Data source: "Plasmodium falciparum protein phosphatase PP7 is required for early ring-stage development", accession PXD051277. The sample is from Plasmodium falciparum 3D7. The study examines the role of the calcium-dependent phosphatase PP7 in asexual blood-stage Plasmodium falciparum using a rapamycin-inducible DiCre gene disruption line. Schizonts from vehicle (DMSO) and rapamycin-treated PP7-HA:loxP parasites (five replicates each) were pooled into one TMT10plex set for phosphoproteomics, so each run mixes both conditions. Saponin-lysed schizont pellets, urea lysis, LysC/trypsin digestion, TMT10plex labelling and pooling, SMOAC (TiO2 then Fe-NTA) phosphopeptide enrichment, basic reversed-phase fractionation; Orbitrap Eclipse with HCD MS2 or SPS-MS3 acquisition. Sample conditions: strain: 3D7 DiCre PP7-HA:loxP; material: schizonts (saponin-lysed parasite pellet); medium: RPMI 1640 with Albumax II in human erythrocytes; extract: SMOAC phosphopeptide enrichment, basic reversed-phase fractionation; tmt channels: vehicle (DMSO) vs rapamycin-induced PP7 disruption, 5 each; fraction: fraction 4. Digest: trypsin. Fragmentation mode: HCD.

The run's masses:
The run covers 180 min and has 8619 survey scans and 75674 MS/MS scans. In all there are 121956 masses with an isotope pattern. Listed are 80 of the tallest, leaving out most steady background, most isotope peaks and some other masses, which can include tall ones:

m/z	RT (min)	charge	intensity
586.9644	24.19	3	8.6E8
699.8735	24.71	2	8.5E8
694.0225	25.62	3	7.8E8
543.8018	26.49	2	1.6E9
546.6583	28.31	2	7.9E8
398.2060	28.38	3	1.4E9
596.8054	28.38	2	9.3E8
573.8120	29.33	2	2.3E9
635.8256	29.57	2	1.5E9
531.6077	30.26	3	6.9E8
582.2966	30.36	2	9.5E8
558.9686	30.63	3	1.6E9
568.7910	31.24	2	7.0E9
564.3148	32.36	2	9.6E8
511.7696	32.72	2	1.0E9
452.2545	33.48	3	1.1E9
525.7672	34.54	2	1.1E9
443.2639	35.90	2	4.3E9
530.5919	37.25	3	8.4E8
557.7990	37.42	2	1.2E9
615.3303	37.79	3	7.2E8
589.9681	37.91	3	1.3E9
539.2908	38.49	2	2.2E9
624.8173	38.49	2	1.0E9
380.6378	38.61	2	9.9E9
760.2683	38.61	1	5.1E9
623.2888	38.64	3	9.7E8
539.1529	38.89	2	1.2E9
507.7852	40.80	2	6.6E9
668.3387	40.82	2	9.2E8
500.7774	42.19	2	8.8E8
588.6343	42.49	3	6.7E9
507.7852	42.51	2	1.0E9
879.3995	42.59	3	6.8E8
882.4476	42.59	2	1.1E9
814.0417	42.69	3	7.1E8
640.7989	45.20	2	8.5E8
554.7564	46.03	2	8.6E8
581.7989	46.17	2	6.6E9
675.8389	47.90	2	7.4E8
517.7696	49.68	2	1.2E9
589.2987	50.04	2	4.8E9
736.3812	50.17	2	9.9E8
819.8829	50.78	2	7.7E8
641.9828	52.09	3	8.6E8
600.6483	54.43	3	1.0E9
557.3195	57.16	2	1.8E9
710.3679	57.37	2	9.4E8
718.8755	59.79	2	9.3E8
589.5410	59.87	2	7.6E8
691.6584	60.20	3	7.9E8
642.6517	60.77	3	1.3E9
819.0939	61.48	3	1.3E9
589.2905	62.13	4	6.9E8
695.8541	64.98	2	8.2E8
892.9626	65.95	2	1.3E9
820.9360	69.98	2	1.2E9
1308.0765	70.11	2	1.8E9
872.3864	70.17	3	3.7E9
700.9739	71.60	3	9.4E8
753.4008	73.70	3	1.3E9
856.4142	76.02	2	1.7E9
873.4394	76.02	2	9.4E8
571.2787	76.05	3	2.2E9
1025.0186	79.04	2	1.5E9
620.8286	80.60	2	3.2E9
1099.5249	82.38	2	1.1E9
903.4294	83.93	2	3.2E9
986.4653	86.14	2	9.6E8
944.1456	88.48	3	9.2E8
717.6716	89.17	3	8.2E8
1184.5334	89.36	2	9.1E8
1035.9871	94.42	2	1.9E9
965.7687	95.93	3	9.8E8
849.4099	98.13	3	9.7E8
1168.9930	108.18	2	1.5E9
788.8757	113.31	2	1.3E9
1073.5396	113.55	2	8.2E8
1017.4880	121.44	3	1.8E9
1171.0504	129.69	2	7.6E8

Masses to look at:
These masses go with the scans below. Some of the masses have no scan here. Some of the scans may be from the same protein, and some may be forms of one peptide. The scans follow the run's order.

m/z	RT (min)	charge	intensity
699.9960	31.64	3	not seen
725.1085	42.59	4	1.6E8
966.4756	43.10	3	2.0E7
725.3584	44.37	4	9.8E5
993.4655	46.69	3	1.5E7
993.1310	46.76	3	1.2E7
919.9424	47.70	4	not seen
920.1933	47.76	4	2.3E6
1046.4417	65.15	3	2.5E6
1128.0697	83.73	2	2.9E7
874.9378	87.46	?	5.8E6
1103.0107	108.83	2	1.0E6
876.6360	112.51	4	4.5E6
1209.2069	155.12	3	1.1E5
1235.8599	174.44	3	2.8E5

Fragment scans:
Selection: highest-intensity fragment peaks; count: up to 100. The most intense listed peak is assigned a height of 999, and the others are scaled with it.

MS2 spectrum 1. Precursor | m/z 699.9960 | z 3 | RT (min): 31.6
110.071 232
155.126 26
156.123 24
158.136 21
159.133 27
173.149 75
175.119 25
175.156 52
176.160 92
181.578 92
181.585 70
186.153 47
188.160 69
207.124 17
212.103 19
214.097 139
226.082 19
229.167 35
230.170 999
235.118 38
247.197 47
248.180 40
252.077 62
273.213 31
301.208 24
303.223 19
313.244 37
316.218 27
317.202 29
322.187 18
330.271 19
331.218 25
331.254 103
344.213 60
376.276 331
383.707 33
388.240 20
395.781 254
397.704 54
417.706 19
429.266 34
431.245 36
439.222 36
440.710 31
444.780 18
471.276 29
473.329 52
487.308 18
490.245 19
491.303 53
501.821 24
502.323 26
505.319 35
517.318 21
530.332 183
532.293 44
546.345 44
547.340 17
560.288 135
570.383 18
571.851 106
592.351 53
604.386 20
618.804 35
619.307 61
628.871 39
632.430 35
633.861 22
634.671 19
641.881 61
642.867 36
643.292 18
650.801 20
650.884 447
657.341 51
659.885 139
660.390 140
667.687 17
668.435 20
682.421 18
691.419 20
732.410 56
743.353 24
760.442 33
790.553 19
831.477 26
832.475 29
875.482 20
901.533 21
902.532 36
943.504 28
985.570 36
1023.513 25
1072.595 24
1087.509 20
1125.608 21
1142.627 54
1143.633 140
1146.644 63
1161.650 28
Putative peptide: [+229.1629]-SNEPHT[+79.9663]ETN[+0.9840]SSIDK[+229.1629]
Probability correct: 0.85
Could also be: something unlisted, 0.15
Protein: Multidrug resistance protein 2 (PF3D7_1447900, Q8IKZ6)
Peak labels:
ion	m/z
immonium H	110.071
whole tag	230.170
b1	317.202
y1	376.276
b5 2+	397.704
b2	431.245
b6-H3PO4 2+	439.222
y2	491.303
a3	532.293
b3	560.288
y3	604.386
b4	657.341
y4	691.419
y5-H2O	760.442

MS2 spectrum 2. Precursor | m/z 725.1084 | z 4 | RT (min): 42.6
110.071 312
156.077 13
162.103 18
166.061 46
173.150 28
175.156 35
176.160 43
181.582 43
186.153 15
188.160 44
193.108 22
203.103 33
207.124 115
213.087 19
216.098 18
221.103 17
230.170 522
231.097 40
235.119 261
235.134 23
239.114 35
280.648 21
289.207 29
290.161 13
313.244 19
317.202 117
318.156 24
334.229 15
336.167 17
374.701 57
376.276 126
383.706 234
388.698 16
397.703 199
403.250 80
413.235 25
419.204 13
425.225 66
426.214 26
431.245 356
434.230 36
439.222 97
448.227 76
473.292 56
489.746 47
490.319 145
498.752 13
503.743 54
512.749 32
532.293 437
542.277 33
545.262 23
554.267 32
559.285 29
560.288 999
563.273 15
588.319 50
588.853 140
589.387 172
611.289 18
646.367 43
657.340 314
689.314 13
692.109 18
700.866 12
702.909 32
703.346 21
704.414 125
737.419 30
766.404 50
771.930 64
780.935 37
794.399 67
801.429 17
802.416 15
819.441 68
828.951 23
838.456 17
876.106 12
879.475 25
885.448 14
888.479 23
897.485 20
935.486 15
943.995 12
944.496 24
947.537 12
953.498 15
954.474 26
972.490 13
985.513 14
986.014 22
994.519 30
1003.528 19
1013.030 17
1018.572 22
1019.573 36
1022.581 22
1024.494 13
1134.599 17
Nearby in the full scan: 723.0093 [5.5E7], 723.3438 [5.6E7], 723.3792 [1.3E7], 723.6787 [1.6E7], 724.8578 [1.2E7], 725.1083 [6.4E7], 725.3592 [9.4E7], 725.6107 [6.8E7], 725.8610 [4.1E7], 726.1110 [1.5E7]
Relative to scan 1, this peptide measures about 799.44 Da heavier. Shared peaks include scan 1's b1, b2, b3, b4, b5 2+ and y1.
Putative peptide: [+229.1629]-SNEPHTETNSS[+79.9663]IDK[+229.1629]DDVNK[+229.1629]
Probability correct: 0.75
Could also be: [+229.1629]-SNEPHTETNS[+79.9663]SIDK[+229.1629]DDVNK[+229.1629], 0.10; [+229.1629]-SNEPHTET[+79.9663]NSSIDK[+229.1629]DDVNK[+229.1629], 0.10
Localization is not certain.
Protein: Multidrug resistance protein 2 (PF3D7_1447900, Q8IKZ6)
Peak labels under the best match:
ion	m/z
immonium H	110.071
internal-TE-CO	203.103
internal-PH-CO	207.124
internal-TE-H2O	213.087
internal-TN	216.098
internal-HT-H2O	221.103
whole tag	230.170
internal-TE	231.097
internal-PH	235.119
internal-HT	239.114
a1	289.207
b1	317.202
internal-PHT-H2O	318.156
internal-PHT	336.167
y1	376.276
b5-H2O 2+	388.698
b5 2+	397.703
a2	403.250
b2-H2O	413.235
b2	431.245
b6-H2O 2+	439.222
b6 2+	448.227
y2-NH3	473.292
y2	490.319
b7-H2O 2+	503.743
b7 2+	512.749
a3	532.293
b3-H2O	542.277
b8-H2O 2+	554.267
b3	560.288
b8 2+	563.273
internal-DK[+229.1629]D	588.319
y6 2+	588.853
y3	589.387
b9-H2O 2+	611.289
y7 2+	646.367
b4	657.340
y8 2+	702.909
internal-DK[+229.1629]DD	703.346
y4	704.414
y9-H3PO4 2+	737.419
a5	766.404
y10-H3PO4 2+	780.935
b5	794.399
y5-H2O	801.429
y5-NH3	802.416
y5	819.441
y12-H3PO4 2+	888.479
y14-H3PO4 2+	1003.528
b7	1024.494

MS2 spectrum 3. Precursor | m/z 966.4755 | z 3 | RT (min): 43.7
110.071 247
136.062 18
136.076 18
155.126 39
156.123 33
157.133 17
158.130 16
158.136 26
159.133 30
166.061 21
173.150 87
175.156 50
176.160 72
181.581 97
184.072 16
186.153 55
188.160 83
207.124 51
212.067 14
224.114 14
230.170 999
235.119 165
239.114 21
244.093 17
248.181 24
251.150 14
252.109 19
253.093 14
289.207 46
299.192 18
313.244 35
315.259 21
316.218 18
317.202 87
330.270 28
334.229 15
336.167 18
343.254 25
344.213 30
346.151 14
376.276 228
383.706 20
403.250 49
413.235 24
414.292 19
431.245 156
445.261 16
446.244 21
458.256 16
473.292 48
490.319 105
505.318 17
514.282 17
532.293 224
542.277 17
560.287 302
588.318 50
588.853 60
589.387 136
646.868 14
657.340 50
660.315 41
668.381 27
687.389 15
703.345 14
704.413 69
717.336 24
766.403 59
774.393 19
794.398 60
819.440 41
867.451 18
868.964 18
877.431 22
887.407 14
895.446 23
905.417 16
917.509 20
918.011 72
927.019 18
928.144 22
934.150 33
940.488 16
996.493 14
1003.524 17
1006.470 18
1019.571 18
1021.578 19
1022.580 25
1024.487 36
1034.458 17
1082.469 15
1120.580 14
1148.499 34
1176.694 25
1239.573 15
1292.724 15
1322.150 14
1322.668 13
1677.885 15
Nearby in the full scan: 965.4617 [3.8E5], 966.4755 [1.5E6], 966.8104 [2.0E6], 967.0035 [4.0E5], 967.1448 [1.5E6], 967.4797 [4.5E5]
Putative peptide: [+229.1629]-SNEPHTETNSS[+79.9663]IDK[+229.1629]DDVNK[+229.1629]
Probability correct: 0.45
Could also be: [+229.1629]-SNEPHTETNS[+79.9663]SIDK[+229.1629]DDVNK[+229.1629], 0.45; [+229.1629]-SNEPHTET[+79.9663]NSSIDK[+229.1629]DDVNK[+229.1629], 0.10
Localization is not certain.
Protein: Multidrug resistance protein 2 (PF3D7_1447900, Q8IKZ6)
Peak labels under the best match:
ion	m/z
immonium H	110.071
internal-PH-CO	207.124
whole tag	230.170
internal-PH	235.119
internal-HT	239.114
internal-NE	244.093
a1	289.207
b1	317.202
internal-PHT	336.167
y1	376.276
a2	403.250
b2-H2O	413.235
b2	431.245
y2-NH3	473.292
y2	490.319
a3	532.293
b3-H2O	542.277
b3	560.287
internal-DK[+229.1629]D	588.318
y6 2+	588.853
y3	589.387
b4	657.340
y4-NH3	687.389
internal-DK[+229.1629]DD	703.345
y4	704.413
a5	766.403
b5	794.398
y5	819.440
a6	867.451
b6-H2O	877.431
b6	895.446
a7	996.493
y14-H3PO4 2+	1003.524
b7-H2O	1006.470
b7	1024.487
y16-H3PO4 2+	1120.580
y6	1176.694
b9	1239.573

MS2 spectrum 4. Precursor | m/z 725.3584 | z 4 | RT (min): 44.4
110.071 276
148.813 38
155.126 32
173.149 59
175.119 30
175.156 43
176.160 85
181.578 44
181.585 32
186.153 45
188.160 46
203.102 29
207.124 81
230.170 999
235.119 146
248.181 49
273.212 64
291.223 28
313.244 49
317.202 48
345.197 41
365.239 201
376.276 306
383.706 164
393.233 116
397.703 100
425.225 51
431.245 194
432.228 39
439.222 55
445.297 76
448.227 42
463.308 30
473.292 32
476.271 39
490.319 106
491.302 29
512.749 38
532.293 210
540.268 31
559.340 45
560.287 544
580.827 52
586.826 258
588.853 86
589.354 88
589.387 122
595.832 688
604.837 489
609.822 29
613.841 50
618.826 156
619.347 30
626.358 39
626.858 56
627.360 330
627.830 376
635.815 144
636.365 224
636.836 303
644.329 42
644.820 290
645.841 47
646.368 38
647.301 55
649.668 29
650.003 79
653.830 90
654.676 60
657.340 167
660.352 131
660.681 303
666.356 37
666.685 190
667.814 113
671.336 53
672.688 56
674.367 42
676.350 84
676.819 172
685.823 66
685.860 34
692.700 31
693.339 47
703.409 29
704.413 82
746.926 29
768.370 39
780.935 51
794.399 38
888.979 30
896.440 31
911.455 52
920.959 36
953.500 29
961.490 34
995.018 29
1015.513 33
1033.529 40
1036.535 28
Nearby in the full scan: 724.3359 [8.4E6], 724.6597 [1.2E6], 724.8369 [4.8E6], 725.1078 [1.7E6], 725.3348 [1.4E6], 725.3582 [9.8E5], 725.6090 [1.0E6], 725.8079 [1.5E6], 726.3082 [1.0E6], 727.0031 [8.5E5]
Putative peptide: [+229.1629]-SNEPHTETNSS[+79.9663]IDK[+229.1629]DDVNK[+229.1629] at M+1
Probability correct: 0.45
Could also be: [+229.1629]-SNEPHTETNS[+79.9663]SIDK[+229.1629]DDVNK[+229.1629] at M+1, 0.45; [+229.1629]-SNEPHTET[+79.9663]NSSIDK[+229.1629]DDVNK[+229.1629] at M+1, 0.05
Localization is not certain.
Protein: Multidrug resistance protein 2 (PF3D7_1447900, Q8IKZ6)
Peak labels under the best match:
ion	m/z
immonium H	110.071
whole tag	230.170
b1	317.202
y1	376.276
b5 2+	397.703
b2	431.245
b6-H2O 2+	439.222
b6 2+	448.227
y2-NH3	473.292
y2	490.319
b7 2+	512.749
a3	532.293
b3	560.287
y6 2+	588.853
y6 2+ 13C	589.354
y3	589.387
y7 2+	646.368
b4	657.340
y4	704.413
y10-H3PO4 2+	780.935
b5	794.399

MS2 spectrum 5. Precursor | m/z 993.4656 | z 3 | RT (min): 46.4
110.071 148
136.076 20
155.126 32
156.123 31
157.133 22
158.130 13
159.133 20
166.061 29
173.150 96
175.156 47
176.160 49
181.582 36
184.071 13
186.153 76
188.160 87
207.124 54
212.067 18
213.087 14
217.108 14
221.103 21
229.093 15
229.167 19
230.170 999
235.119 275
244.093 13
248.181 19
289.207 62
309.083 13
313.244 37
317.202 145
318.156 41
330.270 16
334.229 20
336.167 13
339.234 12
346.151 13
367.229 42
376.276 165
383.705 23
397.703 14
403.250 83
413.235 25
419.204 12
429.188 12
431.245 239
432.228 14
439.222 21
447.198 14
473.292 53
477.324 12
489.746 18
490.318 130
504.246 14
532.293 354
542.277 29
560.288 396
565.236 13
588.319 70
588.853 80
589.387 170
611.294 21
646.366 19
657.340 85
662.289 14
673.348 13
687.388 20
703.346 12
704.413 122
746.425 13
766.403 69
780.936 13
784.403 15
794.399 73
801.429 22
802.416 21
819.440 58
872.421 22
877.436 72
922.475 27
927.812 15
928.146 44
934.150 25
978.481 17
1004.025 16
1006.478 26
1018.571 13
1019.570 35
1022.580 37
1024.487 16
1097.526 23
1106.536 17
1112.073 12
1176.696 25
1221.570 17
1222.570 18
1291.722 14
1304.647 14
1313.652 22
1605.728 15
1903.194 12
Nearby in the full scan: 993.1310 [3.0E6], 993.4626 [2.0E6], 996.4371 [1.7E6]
Putative peptide: [+229.1629]-SNEPHT[+79.9663]ETNS[+79.9663]SIDK[+229.1629]DDVNK[+229.1629] at M+1
Probability correct: 0.55
Could also be: [+229.1629]-SNEPHTET[+79.9663]NS[+79.9663]SIDK[+229.1629]DDVNK[+229.1629] at M+1, 0.25; [+229.1629]-SNEPHT[+79.9663]ETNSS[+79.9663]IDK[+229.1629]DDVNK[+229.1629] at M+1, 0.10; [+229.1629]-SNEPHTET[+79.9663]NSS[+79.9663]IDK[+229.1629]DDVNK[+229.1629] at M+1, 0.05
Localization is not certain.
Protein: Multidrug resistance protein 2 (PF3D7_1447900, Q8IKZ6)
Peak labels under the best match:
ion	m/z
immonium H	110.071
internal-PH-CO	207.124
whole tag	230.170
internal-PH	235.119
internal-NE	244.093
a1	289.207
b1	317.202
y1	376.276
b5 2+	397.703
a2	403.250
b2-H2O	413.235
b2	431.245
b6-H3PO4 2+	439.222
y2-NH3	473.292
y2	490.318
a3	532.293
b3-H2O	542.277
b3	560.288
internal-DK[+229.1629]D	588.319
y6 2+	588.853
y3	589.387
b9-H3PO4 2+	611.294
y7 2+	646.366
b4	657.340
y4-NH3	687.388
internal-DK[+229.1629]DD	703.346
y4	704.413
y9 2+	746.425
a5	766.403
y10-H3PO4 2+	780.936
b5	794.399
y5-H2O	801.429
y5-NH3	802.416
y5	819.440
b6-H3PO4	877.436
b7-H3PO4	1006.478
y6	1176.696
b9-H3PO4	1221.570
b9-H3PO4 13C	1222.570
y7	1291.722

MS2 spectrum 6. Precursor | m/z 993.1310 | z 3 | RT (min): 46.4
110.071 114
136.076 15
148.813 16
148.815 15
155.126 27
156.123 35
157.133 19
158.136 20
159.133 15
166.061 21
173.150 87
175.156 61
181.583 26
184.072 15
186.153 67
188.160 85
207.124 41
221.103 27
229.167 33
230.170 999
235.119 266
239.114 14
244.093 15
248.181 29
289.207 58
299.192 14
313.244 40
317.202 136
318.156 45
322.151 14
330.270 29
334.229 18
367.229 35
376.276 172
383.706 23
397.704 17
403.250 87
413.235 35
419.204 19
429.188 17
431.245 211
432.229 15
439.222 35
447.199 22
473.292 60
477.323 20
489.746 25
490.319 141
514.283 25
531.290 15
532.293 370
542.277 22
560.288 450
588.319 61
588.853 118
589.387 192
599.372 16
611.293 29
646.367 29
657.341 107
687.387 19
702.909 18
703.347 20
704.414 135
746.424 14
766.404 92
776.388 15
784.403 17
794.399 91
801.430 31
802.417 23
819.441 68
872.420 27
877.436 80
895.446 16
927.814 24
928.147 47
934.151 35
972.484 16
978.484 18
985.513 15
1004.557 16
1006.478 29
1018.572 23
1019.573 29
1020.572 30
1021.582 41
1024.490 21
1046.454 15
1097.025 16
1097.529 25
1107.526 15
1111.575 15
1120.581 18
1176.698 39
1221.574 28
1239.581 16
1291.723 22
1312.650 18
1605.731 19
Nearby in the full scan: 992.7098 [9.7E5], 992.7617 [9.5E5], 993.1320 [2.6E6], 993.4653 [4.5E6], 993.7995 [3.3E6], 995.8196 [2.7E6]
Compared with scan 1, the neutral mass is about 879.40 Da heavier. The peaks in common include scan 1's b1, b2, b3, b4, b5 2+ and y1.
Putative peptide: [+229.1629]-SNEPHTET[+79.9663]NS[+79.9663]SIDK[+229.1629]DDVNK[+229.1629]
Probability correct: 0.50
Could also be: [+229.1629]-SNEPHTETNS[+79.9663]S[+79.9663]IDK[+229.1629]DDVNK[+229.1629], 0.30; [+229.1629]-SNEPHTET[+79.9663]NSS[+79.9663]IDK[+229.1629]DDVNK[+229.1629], 0.10
Localization is not certain.
Protein: Multidrug resistance protein 2 (PF3D7_1447900, Q8IKZ6)
Peak labels under the best match:
ion	m/z
immonium H	110.071
internal-PH-CO	207.124
internal-HT-H2O	221.103
whole tag	230.170
internal-PH	235.119
internal-HT	239.114
internal-NE	244.093
a1	289.207
b1	317.202
y1	376.276
b5 2+	397.704
a2	403.250
b2-H2O	413.235
b2	431.245
b6-H2O 2+	439.222
y2-NH3	473.292
y2	490.319
a3	532.293
b3-H2O	542.277
b3	560.288
internal-DK[+229.1629]D	588.319
y6 2+	588.853
y3	589.387
b9-H3PO4 2+	611.293
y7 2+	646.367
b4	657.341
y4-NH3	687.387
y8 2+	702.909
internal-DK[+229.1629]DD	703.347
y4	704.414
y9 2+	746.424
a5	766.404
b5-H2O	776.388
b5	794.399
y5-H2O	801.430
y5-NH3	802.417
y5	819.441
b6-H2O	877.436
b6	895.446
b7-H2O	1006.478
b7	1024.490
b8-H3PO4	1107.526
y6	1176.698
b9-H3PO4	1221.574
y7	1291.723

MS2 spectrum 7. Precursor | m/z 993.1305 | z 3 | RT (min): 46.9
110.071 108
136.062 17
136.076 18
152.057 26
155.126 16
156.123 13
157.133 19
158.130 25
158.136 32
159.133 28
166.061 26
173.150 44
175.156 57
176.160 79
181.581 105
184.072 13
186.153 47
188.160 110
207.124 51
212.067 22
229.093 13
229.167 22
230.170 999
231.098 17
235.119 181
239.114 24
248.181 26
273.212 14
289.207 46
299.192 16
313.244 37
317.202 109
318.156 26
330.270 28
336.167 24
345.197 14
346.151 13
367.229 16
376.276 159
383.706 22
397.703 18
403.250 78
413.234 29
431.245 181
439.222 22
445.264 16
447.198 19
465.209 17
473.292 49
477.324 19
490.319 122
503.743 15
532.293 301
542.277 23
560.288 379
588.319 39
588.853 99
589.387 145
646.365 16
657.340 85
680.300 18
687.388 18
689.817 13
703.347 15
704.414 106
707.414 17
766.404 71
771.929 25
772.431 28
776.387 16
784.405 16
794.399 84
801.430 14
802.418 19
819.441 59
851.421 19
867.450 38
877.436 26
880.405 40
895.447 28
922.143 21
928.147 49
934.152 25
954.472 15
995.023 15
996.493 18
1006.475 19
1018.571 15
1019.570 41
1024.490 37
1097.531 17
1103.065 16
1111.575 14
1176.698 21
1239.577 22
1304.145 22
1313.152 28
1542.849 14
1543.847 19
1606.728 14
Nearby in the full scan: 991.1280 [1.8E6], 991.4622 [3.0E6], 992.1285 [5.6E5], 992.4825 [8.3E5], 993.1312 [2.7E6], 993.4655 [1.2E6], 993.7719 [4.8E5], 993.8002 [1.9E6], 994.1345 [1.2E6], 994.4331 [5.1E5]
Relative to scan 1, the neutral mass is about 879.40 Da heavier. Shared peaks include scan 1's b1, b2, b3, b4, b5 2+ and y1.
Putative peptide: [+229.1629]-SNEPHTETNS[+79.9663]S[+79.9663]IDK[+229.1629]DDVNK[+229.1629]
Probability correct: 0.70
Could also be: [+229.1629]-SNEPHTET[+79.9663]NSS[+79.9663]IDK[+229.1629]DDVNK[+229.1629], 0.10; [+229.1629]-SNEPHTET[+79.9663]NS[+79.9663]SIDK[+229.1629]DDVNK[+229.1629], 0.10
Localization is not certain.
Protein: Multidrug resistance protein 2 (PF3D7_1447900, Q8IKZ6)
Peak labels under the best match:
ion	m/z
immonium H	110.071
internal-PH-CO	207.124
whole tag	230.170
internal-TE	231.098
internal-PH	235.119
internal-HT	239.114
a1	289.207
b1	317.202
internal-PHT-H2O	318.156
internal-PHT	336.167
y1	376.276
b5 2+	397.703
a2	403.250
b2-H2O	413.234
b2	431.245
b6-H2O 2+	439.222
internal-EPHT	465.209
y2-NH3	473.292
y2	490.319
b7-H2O 2+	503.743
a3	532.293
b3-H2O	542.277
b3	560.288
internal-DK[+229.1629]D	588.319
y6 2+	588.853
y3	589.387
y7 2+	646.365
b4	657.340
internal-PHTETN	680.300
y4-NH3	687.388
internal-DK[+229.1629]DD	703.347
y4	704.414
a5	766.404
b5-H2O	776.387
b5	794.399
y5-H2O	801.430
y5-NH3	802.418
y5	819.441
a6	867.450
b6-H2O	877.436
b6	895.447
a7	996.493
b7-H2O	1006.475
b7	1024.490
y6	1176.698
b9	1239.577

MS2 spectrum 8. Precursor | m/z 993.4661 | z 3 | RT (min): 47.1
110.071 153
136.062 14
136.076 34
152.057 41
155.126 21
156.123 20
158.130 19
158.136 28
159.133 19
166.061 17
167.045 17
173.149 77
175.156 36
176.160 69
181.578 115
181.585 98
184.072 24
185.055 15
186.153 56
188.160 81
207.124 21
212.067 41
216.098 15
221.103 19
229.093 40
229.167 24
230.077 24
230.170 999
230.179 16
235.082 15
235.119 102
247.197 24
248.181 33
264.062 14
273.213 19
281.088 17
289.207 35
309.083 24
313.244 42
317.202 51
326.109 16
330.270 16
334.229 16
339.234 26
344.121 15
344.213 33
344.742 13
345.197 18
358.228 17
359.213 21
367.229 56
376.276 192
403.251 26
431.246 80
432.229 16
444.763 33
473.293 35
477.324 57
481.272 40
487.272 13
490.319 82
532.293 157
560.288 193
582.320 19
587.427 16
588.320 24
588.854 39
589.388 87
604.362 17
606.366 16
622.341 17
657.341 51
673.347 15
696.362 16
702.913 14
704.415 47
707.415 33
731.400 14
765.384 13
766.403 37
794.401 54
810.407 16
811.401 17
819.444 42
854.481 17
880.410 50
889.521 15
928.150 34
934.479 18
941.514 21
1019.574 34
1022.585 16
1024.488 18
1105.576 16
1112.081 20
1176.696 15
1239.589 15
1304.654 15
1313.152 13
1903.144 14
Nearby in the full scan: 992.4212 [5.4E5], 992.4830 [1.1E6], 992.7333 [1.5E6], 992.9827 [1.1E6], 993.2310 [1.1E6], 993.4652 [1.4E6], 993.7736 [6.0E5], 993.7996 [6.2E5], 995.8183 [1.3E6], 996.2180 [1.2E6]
Putative peptide: [+229.1629]-SNEPHTETNS[+79.9663]S[+79.9663]IDK[+229.1629]DDVNK[+229.1629] at M+1
Probability correct: 0.75
Could also be: [+229.1629]-SNEPHTET[+79.9663]NSS[+79.9663]IDK[+229.1629]DDVNK[+229.1629] at M+1, 0.10; [+229.1629]-SNEPHTET[+79.9663]NS[+79.9663]SIDK[+229.1629]DDVNK[+229.1629] at M+1, 0.10
Localization is not certain.
Protein: Multidrug resistance protein 2 (PF3D7_1447900, Q8IKZ6)
Peak labels under the best match:
ion	m/z
immonium H	110.071
whole tag	230.170
a1	289.207
b1	317.202
y1	376.276
a2	403.251
b2	431.246
y2-NH3	473.293
y2	490.319
a3	532.293
b3	560.288
internal-DK[+229.1629]D	588.320
y6 2+	588.854
y3	589.388
b4	657.341
y8 2+	702.913
y4	704.415
a5	766.403
b5	794.401
y5	819.444
b7	1024.488
y6	1176.696
b9	1239.589

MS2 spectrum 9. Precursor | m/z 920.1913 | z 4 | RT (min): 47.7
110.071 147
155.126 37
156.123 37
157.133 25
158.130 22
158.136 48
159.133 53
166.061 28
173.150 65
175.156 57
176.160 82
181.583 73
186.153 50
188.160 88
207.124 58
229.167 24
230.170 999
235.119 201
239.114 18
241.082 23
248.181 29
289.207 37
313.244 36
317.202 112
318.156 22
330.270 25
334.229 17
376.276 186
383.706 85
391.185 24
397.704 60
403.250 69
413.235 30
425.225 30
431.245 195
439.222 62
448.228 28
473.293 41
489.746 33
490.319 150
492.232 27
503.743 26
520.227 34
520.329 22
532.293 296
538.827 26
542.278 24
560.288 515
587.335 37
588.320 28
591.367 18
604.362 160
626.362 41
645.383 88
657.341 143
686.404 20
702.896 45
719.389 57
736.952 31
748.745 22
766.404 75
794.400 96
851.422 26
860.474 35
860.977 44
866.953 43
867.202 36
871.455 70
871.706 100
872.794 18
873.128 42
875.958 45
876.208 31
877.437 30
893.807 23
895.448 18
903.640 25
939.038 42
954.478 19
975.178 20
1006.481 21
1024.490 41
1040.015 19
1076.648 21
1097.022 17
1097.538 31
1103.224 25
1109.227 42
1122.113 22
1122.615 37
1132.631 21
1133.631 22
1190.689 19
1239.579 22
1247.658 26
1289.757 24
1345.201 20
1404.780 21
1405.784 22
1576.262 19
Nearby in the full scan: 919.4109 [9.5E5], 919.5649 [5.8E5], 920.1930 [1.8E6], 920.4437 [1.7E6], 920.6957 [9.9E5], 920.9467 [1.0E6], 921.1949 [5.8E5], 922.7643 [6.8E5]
Against scan 1, the neutral mass is about 1579.77 Da heavier. The peaks in common include scan 1's b1, b2, b3, b4, b5 2+ and y1.
Putative peptide: [+229.1629]-SNEPHTETNS[+79.9663]S[+79.9663]IDK[+229.1629]DDVNK[+229.1629]N[+0.9840]NNK[+229.1629]
Probability correct: 0.85
Could also be: something unlisted, 0.15
Protein: Multidrug resistance protein 2 (PF3D7_1447900, Q8IKZ6)
Peak labels:
ion	m/z
immonium H	110.071
internal-PH-CO	207.124
whole tag	230.170
internal-PH	235.119
internal-HT	239.114
a1	289.207
b1	317.202
y1	376.276
b5 2+	397.704
a2	403.250
b2-H2O	413.235
b2	431.245
b6-H2O 2+	439.222
b6 2+	448.228
y2-NH3	473.293
y2	490.319
b7-H2O 2+	503.743
a3	532.293
y5 2+	538.827
b3-H2O	542.278
b3	560.288
y3-NH3	587.335
internal-DK[+229.1629]D	588.320
y3	604.362
y10 3+	626.362
y7 2+	645.383
b4	657.341
internal-DVNK[+229.1629]	686.404
y8 2+	702.896
y4	719.389
a5	766.404
b5	794.400
b6-H2O	877.437
b6	895.448
y10 2+	939.038
b7-H2O	1006.481
b7	1024.490
y5	1076.648
y6	1190.689
b9	1239.579
y7	1289.757
y8	1404.780
y8 13C	1405.784

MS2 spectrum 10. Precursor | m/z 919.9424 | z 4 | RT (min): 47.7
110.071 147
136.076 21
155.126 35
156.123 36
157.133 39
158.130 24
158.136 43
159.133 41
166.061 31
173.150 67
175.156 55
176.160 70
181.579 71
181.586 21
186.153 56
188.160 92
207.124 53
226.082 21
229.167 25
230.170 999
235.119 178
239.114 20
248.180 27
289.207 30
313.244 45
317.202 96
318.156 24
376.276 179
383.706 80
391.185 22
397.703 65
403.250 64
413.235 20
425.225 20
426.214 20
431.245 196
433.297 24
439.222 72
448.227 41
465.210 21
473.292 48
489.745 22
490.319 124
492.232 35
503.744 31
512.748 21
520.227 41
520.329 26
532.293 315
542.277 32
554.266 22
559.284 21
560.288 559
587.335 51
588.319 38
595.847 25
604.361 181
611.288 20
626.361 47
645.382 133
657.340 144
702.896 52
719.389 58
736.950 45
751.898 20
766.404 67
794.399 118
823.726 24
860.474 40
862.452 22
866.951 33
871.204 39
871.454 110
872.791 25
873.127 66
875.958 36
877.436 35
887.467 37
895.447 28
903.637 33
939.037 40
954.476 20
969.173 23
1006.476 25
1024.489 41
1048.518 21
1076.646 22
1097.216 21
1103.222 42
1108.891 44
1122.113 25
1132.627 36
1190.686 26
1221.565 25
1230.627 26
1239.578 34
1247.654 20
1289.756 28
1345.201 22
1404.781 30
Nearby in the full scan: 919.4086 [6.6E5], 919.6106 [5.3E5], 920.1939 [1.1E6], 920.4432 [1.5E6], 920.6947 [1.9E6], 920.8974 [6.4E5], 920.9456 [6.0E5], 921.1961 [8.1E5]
Putative peptide: [+229.1629]-SNEPHTET[+79.9663]NSS[+79.9663]IDK[+229.1629]DDVNK[+229.1629]NNNK[+229.1629]
Probability correct: 0.45
Could also be: [+229.1629]-SNEPHTET[+79.9663]NS[+79.9663]SIDK[+229.1629]DDVNK[+229.1629]NNNK[+229.1629], 0.45; [+229.1629]-SNEPHTETNS[+79.9663]S[+79.9663]IDK[+229.1629]DDVNK[+229.1629]NNNK[+229.1629], 0.10
Localization is not certain.
Protein: Multidrug resistance protein 2 (PF3D7_1447900, Q8IKZ6)
Peak labels under the best match:
ion	m/z
immonium H	110.071
internal-PH-CO	207.124
whole tag	230.170
internal-PH	235.119
internal-HT	239.114
a1	289.207
b1	317.202
y1	376.276
b5 2+	397.703
a2	403.250
b2-H2O	413.235
b2	431.245
b6-H2O 2+	439.222
b6 2+	448.227
internal-EPHT	465.210
y2-NH3	473.292
y2	490.319
b7-H2O 2+	503.744
b7 2+	512.748
a3	532.293
b3-H2O	542.277
b8-H3PO4 2+	554.266
b3	560.288
y3-NH3	587.335
internal-DK[+229.1629]D	588.319
y3	604.361
b9-H3PO4 2+	611.288
b4	657.340
a5	766.404
b5	794.399
b6-H2O	877.436
b6	895.447
b7-H2O	1006.476
b7	1024.489
b9-H3PO4	1221.565

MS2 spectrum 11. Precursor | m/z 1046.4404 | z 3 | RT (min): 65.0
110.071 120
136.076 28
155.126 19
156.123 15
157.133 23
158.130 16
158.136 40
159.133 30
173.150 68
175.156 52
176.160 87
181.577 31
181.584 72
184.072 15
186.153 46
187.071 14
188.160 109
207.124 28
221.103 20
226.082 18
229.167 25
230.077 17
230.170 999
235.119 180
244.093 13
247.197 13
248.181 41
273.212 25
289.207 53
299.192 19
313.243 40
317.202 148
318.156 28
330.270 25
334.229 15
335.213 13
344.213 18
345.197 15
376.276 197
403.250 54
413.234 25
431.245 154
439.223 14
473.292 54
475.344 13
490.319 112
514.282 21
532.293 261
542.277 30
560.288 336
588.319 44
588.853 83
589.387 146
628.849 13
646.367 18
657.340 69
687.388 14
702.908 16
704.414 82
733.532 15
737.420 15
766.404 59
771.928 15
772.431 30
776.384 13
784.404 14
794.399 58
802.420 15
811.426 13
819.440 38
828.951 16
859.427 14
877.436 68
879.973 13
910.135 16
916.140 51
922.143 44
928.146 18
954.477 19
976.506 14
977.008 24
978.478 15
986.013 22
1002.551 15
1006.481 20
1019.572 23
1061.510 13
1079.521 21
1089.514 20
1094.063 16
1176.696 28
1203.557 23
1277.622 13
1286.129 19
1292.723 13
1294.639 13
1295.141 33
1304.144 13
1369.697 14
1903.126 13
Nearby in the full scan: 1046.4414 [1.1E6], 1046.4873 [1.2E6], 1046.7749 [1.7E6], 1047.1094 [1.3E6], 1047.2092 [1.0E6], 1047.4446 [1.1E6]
Against scan 9, the neutral mass is about 540.44 Da lighter. Recurring here: that scan's b1, b2, b3, b4, b5, y1 and y2.
Putative peptide: [+229.1629]-SNEPHT[+79.9663]ET[+79.9663]NS[+79.9663]S[+79.9663]IDK[+229.1629]DDVNK[+229.1629]
Probability correct: 0.98
Could also be: nothing close
Protein: Multidrug resistance protein 2 (PF3D7_1447900, Q8IKZ6)
Peak labels:
ion	m/z
immonium H	110.071
internal-PH-CO	207.124
internal-NE-H2O	226.082
whole tag	230.170
internal-PH	235.119
internal-NE	244.093
a1	289.207
b1	317.202
y1	376.276
a2	403.250
b2-H2O	413.234
b2	431.245
b6-H3PO4 2+	439.223
y2-NH3	473.292
y2	490.319
a3	532.293
b3-H2O	542.277
b3	560.288
internal-DK[+229.1629]D	588.319
y6 2+	588.853
y3	589.387
y7 2+	646.367
b4	657.340
y4-NH3	687.388
y8 2+	702.908
y4	704.414
y9-H3PO4 2+	737.420
a5	766.404
b5-H2O	776.384
b5	794.399
y5-NH3	802.420
y5	819.440
b6-H3PO4	877.436
b7-H3PO4	1006.481
y6	1176.696

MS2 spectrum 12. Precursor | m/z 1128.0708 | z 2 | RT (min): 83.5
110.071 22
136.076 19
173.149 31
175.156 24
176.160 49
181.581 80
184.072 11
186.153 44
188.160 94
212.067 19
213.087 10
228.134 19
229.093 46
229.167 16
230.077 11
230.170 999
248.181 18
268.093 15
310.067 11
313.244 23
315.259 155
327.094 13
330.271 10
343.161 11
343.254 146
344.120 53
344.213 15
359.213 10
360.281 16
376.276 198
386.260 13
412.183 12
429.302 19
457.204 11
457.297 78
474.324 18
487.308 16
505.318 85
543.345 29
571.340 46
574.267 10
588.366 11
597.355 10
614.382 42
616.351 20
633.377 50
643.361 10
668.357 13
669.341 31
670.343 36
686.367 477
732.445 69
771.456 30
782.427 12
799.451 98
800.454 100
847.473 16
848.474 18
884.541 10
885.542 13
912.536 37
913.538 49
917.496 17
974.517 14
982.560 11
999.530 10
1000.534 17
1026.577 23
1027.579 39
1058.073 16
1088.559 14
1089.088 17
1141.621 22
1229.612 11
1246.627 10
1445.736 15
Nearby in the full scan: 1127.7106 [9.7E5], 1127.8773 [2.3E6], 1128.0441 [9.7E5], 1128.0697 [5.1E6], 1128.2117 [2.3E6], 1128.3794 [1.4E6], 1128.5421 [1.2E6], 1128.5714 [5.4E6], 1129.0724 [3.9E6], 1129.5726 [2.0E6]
Putative peptide: [+229.1629]-INNDIINNTS[+79.9663]DVQEK[+229.1629]
Probability correct: 0.50
Could also be: [+229.1629]-INNDIINNT[+79.9663]SDVQEK[+229.1629], 0.45
Localization is not certain.
Protein: Multidrug resistance protein 2 (PF3D7_1447900, Q8IKZ6)
Peak labels under the best match:
ion	m/z
internal-IN	228.134
internal-NN	229.093
internal-ND	230.077
whole tag	230.170
a1	315.259
internal-NDI	343.161
b1	343.254
internal-NND	344.120
y1	376.276
a2	429.302
internal-NNDI	457.204
b2	457.297
y2-H2O	487.308
y2	505.318
a3	543.345
b3	571.340
y3-NH3	616.351
y3	633.377
b4-H2O	668.357
b4-NH3	669.341
b4	686.367
y4	732.445
a5	771.456
b5-NH3	782.427
b5	799.451
b5 13C	800.454
y5	847.473
a6	884.541
b6	912.536
b7	1026.577

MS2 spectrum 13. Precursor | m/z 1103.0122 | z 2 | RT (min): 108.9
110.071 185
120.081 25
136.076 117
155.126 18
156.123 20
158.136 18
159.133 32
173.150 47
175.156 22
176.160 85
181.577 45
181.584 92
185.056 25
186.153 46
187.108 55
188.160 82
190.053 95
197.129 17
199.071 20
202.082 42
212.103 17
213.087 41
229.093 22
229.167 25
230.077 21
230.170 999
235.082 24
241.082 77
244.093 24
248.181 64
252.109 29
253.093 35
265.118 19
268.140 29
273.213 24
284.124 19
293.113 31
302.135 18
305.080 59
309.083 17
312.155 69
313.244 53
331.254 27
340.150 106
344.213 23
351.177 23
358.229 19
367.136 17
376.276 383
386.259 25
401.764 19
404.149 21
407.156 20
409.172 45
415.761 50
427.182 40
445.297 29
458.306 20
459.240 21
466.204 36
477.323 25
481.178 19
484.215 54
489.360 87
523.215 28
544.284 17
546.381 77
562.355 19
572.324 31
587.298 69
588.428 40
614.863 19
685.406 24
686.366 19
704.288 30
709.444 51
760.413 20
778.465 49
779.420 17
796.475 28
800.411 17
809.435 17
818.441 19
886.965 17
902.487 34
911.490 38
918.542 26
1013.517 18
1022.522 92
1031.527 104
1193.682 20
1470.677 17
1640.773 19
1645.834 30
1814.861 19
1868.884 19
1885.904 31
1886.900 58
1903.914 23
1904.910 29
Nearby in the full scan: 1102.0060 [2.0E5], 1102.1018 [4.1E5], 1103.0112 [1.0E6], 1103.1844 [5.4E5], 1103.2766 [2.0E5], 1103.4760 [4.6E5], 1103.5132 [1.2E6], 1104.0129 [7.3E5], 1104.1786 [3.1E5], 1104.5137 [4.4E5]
Putative peptide: [+42.0106]-M[+15.9949]DVSNY[+79.9663]EYLRSYGIK[+229.1629]
Probability correct: 0.45
Could also be: [+42.0106]-M[+15.9949]DVS[+79.9663]NYEYLRSYGIK[+229.1629], 0.20; [+42.0106]-M[+15.9949]DVSNYEY[+79.9663]LRSYGIK[+229.1629], 0.15; [+42.0106]-M[+15.9949]DVSNYEYLRS[+79.9663]YGIK[+229.1629], 0.10
Localization is not certain.
Protein: Multidrug resistance protein 2 (PF3D7_1447900, Q8IKZ6)
Peak labels under the best match:
ion	m/z
immonium Y	136.076
b1	190.053
whole tag	230.170
b2-CH4SO	241.082
b2	305.080
b3-CH4SO	340.150
y1	376.276
b3	404.149
b4-CH4SO	427.182
y2	489.360
y3	546.381
y8 2+	614.863
y4	709.444
y5-H2O	778.465
y5	796.475

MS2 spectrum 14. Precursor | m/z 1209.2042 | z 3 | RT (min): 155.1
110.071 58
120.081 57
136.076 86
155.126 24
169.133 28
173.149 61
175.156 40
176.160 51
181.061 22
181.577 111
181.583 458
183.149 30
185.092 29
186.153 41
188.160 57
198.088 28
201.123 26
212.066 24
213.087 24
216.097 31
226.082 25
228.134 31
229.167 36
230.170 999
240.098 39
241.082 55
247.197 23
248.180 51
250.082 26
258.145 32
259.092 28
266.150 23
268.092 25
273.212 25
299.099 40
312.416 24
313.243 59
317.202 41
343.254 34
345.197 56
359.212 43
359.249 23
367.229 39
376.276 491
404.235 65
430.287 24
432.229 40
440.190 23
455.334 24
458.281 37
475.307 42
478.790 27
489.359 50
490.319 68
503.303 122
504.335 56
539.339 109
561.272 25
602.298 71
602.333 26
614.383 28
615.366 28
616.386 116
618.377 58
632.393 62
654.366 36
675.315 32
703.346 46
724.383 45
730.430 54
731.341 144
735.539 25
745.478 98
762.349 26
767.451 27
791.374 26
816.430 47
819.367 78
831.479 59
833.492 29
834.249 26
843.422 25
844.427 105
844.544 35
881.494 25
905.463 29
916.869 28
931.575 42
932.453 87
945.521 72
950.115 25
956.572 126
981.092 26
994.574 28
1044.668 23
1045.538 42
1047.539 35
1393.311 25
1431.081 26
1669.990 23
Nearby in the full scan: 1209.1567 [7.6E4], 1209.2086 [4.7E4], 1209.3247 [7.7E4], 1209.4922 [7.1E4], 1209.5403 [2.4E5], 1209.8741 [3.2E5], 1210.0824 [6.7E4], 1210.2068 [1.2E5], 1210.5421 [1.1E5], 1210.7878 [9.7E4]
Putative peptide: [+229.1629]-SDENSGLLGTDSNS[+79.9663]TIMNNEY[+79.9663]LNLDYK[+229.1629]
Probability correct: 0.15
Could also be: [+229.1629]-SDENSGLLGTDSNS[+79.9663]T[+79.9663]IMNNEYLNLDYK[+229.1629], 0.15; [+229.1629]-SDENSGLLGTDS[+79.9663]NS[+79.9663]TIMNNEYLNLDYK[+229.1629], 0.10; [+229.1629]-SDENSGLLGTDSNST[+79.9663]IMNNEY[+79.9663]LNLDYK[+229.1629], 0.10; something unlisted, 0.50
Localization is not certain.
Protein: Multidrug resistance protein 2 (PF3D7_1447900, Q8IKZ6), if the peptide is right
Peak labels under the best match:
ion	m/z
immonium Y	136.076
whole tag	230.170
internal-SGL	258.145
b1	317.202
y1-NH3	359.249
y1	376.276
a2	404.235
b2	432.229
y2	539.339
b3	561.272
y3	654.366
b4	675.315
b5	762.349
y4	767.451
a6	791.374
b6	819.367
y5	881.494
b7	932.453
y6	994.574
b8	1045.538

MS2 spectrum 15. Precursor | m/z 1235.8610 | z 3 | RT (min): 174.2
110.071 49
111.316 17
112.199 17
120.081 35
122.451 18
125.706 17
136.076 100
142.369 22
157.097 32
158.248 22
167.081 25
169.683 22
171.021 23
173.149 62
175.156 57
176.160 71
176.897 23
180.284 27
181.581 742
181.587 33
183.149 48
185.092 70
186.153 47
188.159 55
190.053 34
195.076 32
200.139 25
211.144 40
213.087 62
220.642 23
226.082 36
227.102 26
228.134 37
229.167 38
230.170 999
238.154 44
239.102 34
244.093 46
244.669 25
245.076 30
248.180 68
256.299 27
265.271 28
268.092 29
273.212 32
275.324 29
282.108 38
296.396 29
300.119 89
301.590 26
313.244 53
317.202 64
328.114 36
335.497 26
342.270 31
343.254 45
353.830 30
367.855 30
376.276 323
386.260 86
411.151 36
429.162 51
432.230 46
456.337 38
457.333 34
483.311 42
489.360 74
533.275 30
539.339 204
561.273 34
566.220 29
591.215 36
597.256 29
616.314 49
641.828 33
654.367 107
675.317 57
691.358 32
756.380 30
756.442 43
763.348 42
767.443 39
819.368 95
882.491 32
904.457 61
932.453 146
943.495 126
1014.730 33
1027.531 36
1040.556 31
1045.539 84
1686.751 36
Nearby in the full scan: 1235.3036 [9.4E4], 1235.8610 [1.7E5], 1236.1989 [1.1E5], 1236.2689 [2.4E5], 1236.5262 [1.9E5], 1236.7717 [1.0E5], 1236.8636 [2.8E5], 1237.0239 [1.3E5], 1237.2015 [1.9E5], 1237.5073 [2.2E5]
Putative peptide: [+229.1629]-SDENSGLLGT[+79.9663]DS[+79.9663]NSTIMNNEY[+79.9663]LNLDYK[+229.1629]
Probability correct: 0.10
Could also be: [+229.1629]-SDENSGLLGT[+79.9663]DSNS[+79.9663]TIMNNEY[+79.9663]LNLDYK[+229.1629], 0.10; [+229.1629]-SDENSGLLGT[+79.9663]DS[+79.9663]NS[+79.9663]TIMNNEYLNLDYK[+229.1629], 0.10; [+229.1629]-SDENSGLLGTDS[+79.9663]NS[+79.9663]TIMNNEY[+79.9663]LNLDYK[+229.1629], 0.10; something unlisted, 0.60
Localization is not certain.
Protein: Multidrug resistance protein 2 (PF3D7_1447900, Q8IKZ6), if the peptide is right
Peak labels under the best match:
ion	m/z
immonium Y	136.076
whole tag	230.170
b1	317.202
y1	376.276
b2	432.230
a3	533.275
y2	539.339
b3	561.273
y3	654.367
b4	675.317
y4	767.443
b6	819.368
a7	904.457
b7	932.453
b8-H2O	1027.531
b8	1045.539

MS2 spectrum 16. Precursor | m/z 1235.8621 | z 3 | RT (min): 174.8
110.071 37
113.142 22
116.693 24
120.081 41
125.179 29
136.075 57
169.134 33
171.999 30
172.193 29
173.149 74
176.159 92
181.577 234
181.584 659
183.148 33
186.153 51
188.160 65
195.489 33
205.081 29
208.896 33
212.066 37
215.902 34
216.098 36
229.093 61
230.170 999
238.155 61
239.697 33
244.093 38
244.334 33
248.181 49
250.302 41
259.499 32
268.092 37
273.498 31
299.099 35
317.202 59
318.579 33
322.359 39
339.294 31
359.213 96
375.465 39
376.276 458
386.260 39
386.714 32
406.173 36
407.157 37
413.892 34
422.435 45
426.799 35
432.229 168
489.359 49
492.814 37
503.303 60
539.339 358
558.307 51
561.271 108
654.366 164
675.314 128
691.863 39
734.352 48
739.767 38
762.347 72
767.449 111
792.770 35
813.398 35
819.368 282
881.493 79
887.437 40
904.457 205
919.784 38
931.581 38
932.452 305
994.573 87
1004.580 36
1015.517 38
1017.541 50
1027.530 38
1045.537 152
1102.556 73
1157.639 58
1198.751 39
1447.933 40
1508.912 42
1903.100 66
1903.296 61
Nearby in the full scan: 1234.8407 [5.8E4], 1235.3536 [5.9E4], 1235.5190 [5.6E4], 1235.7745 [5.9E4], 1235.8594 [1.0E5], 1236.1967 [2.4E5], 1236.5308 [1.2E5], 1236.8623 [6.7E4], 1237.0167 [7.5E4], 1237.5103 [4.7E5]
Putative peptide: [+229.1629]-SDENSGLLGT[+79.9663]DS[+79.9663]NS[+79.9663]TIMNNEYLNLDYK[+229.1629]
Probability correct: 0.25
Could also be: [+229.1629]-SDENSGLLGTDS[+79.9663]NS[+79.9663]T[+79.9663]IMNNEYLNLDYK[+229.1629], 0.20; [+229.1629]-SDENSGLLGT[+79.9663]DS[+79.9663]NST[+79.9663]IMNNEYLNLDYK[+229.1629], 0.20; [+229.1629]-SDENSGLLGT[+79.9663]DSNS[+79.9663]T[+79.9663]IMNNEYLNLDYK[+229.1629], 0.20
Localization is not certain.
Protein: Multidrug resistance protein 2 (PF3D7_1447900, Q8IKZ6)
Peak labels under the best match:
ion	m/z
immonium Y	136.075
whole tag	230.170
b1	317.202
y1	376.276
internal-NEY	407.157
b2	432.229
y2	539.339
b3	561.271
y3	654.366
b4	675.314
y9-H2O 2+	691.863
a5	734.352
b5	762.347
y4	767.449
b6	819.368
y5	881.493
a7	904.457
b7	932.452
y6	994.573
a8	1017.541
b8-H2O	1027.530
b8	1045.537
b9	1102.556
y7	1157.639

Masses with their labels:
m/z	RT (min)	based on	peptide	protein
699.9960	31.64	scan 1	[+229.1629]-SNEPHT[+79.9663]ETN[+0.9840]SSIDK[+229.1629]	Multidrug resistance protein 2 (Q8IKZ6)
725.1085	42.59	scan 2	[+229.1629]-SNEPHTETNSS[+79.9663]IDK[+229.1629]DDVNK[+229.1629] (site uncertain)	Multidrug resistance protein 2 (Q8IKZ6)
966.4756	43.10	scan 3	[+229.1629]-SNEPHTETNSS[+79.9663]IDK[+229.1629]DDVNK[+229.1629] (site uncertain)	Multidrug resistance protein 2 (Q8IKZ6)
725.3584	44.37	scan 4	[+229.1629]-SNEPHTETNSS[+79.9663]IDK[+229.1629]DDVNK[+229.1629] at M+1 (site uncertain)	Multidrug resistance protein 2 (Q8IKZ6)
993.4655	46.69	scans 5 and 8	[+229.1629]-SNEPHTETNS[+79.9663]S[+79.9663]IDK[+229.1629]DDVNK[+229.1629] at M+1 (site uncertain)	Multidrug resistance protein 2 (Q8IKZ6)
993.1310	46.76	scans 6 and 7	[+229.1629]-SNEPHTETNS[+79.9663]S[+79.9663]IDK[+229.1629]DDVNK[+229.1629] (site uncertain)	Multidrug resistance protein 2 (Q8IKZ6)
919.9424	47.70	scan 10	[+229.1629]-SNEPHTET[+79.9663]NSS[+79.9663]IDK[+229.1629]DDVNK[+229.1629]NNNK[+229.1629] (site uncertain)	Multidrug resistance protein 2 (Q8IKZ6)
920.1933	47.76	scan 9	[+229.1629]-SNEPHTETNS[+79.9663]S[+79.9663]IDK[+229.1629]DDVNK[+229.1629]N[+0.9840]NNK[+229.1629]	Multidrug resistance protein 2 (Q8IKZ6)
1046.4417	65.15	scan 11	[+229.1629]-SNEPHT[+79.9663]ET[+79.9663]NS[+79.9663]S[+79.9663]IDK[+229.1629]DDVNK[+229.1629]	Multidrug resistance protein 2 (Q8IKZ6)
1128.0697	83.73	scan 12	[+229.1629]-INNDIINNTS[+79.9663]DVQEK[+229.1629] (site uncertain)	Multidrug resistance protein 2 (Q8IKZ6)
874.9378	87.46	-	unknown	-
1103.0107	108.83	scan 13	[+42.0106]-M[+15.9949]DVSNY[+79.9663]EYLRSYGIK[+229.1629] (site uncertain)	Multidrug resistance protein 2 (Q8IKZ6)
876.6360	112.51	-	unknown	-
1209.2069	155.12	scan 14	[+229.1629]-SDENSGLLGTDSNS[+79.9663]TIMNNEY[+79.9663]LNLDYK[+229.1629] (only a guess)	Multidrug resistance protein 2 (Q8IKZ6), if the peptide is right
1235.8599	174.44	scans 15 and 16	[+229.1629]-SDENSGLLGT[+79.9663]DS[+79.9663]NS[+79.9663]TIMNNEYLNLDYK[+229.1629] (site uncertain)	Multidrug resistance protein 2 (Q8IKZ6)

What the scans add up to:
- Scans 1, 2, 3, 4, 5, 6, 7, 8, 9, 10, 11, 12, 13 and 16: 6 peptides of Multidrug resistance protein 2 (PF3D7_1447900, Q8IKZ6). These scans cover residues 1-15, 197-223, 239-253 and 925-947 of its 1024 residues. Scans 14 and 15 may belong here too.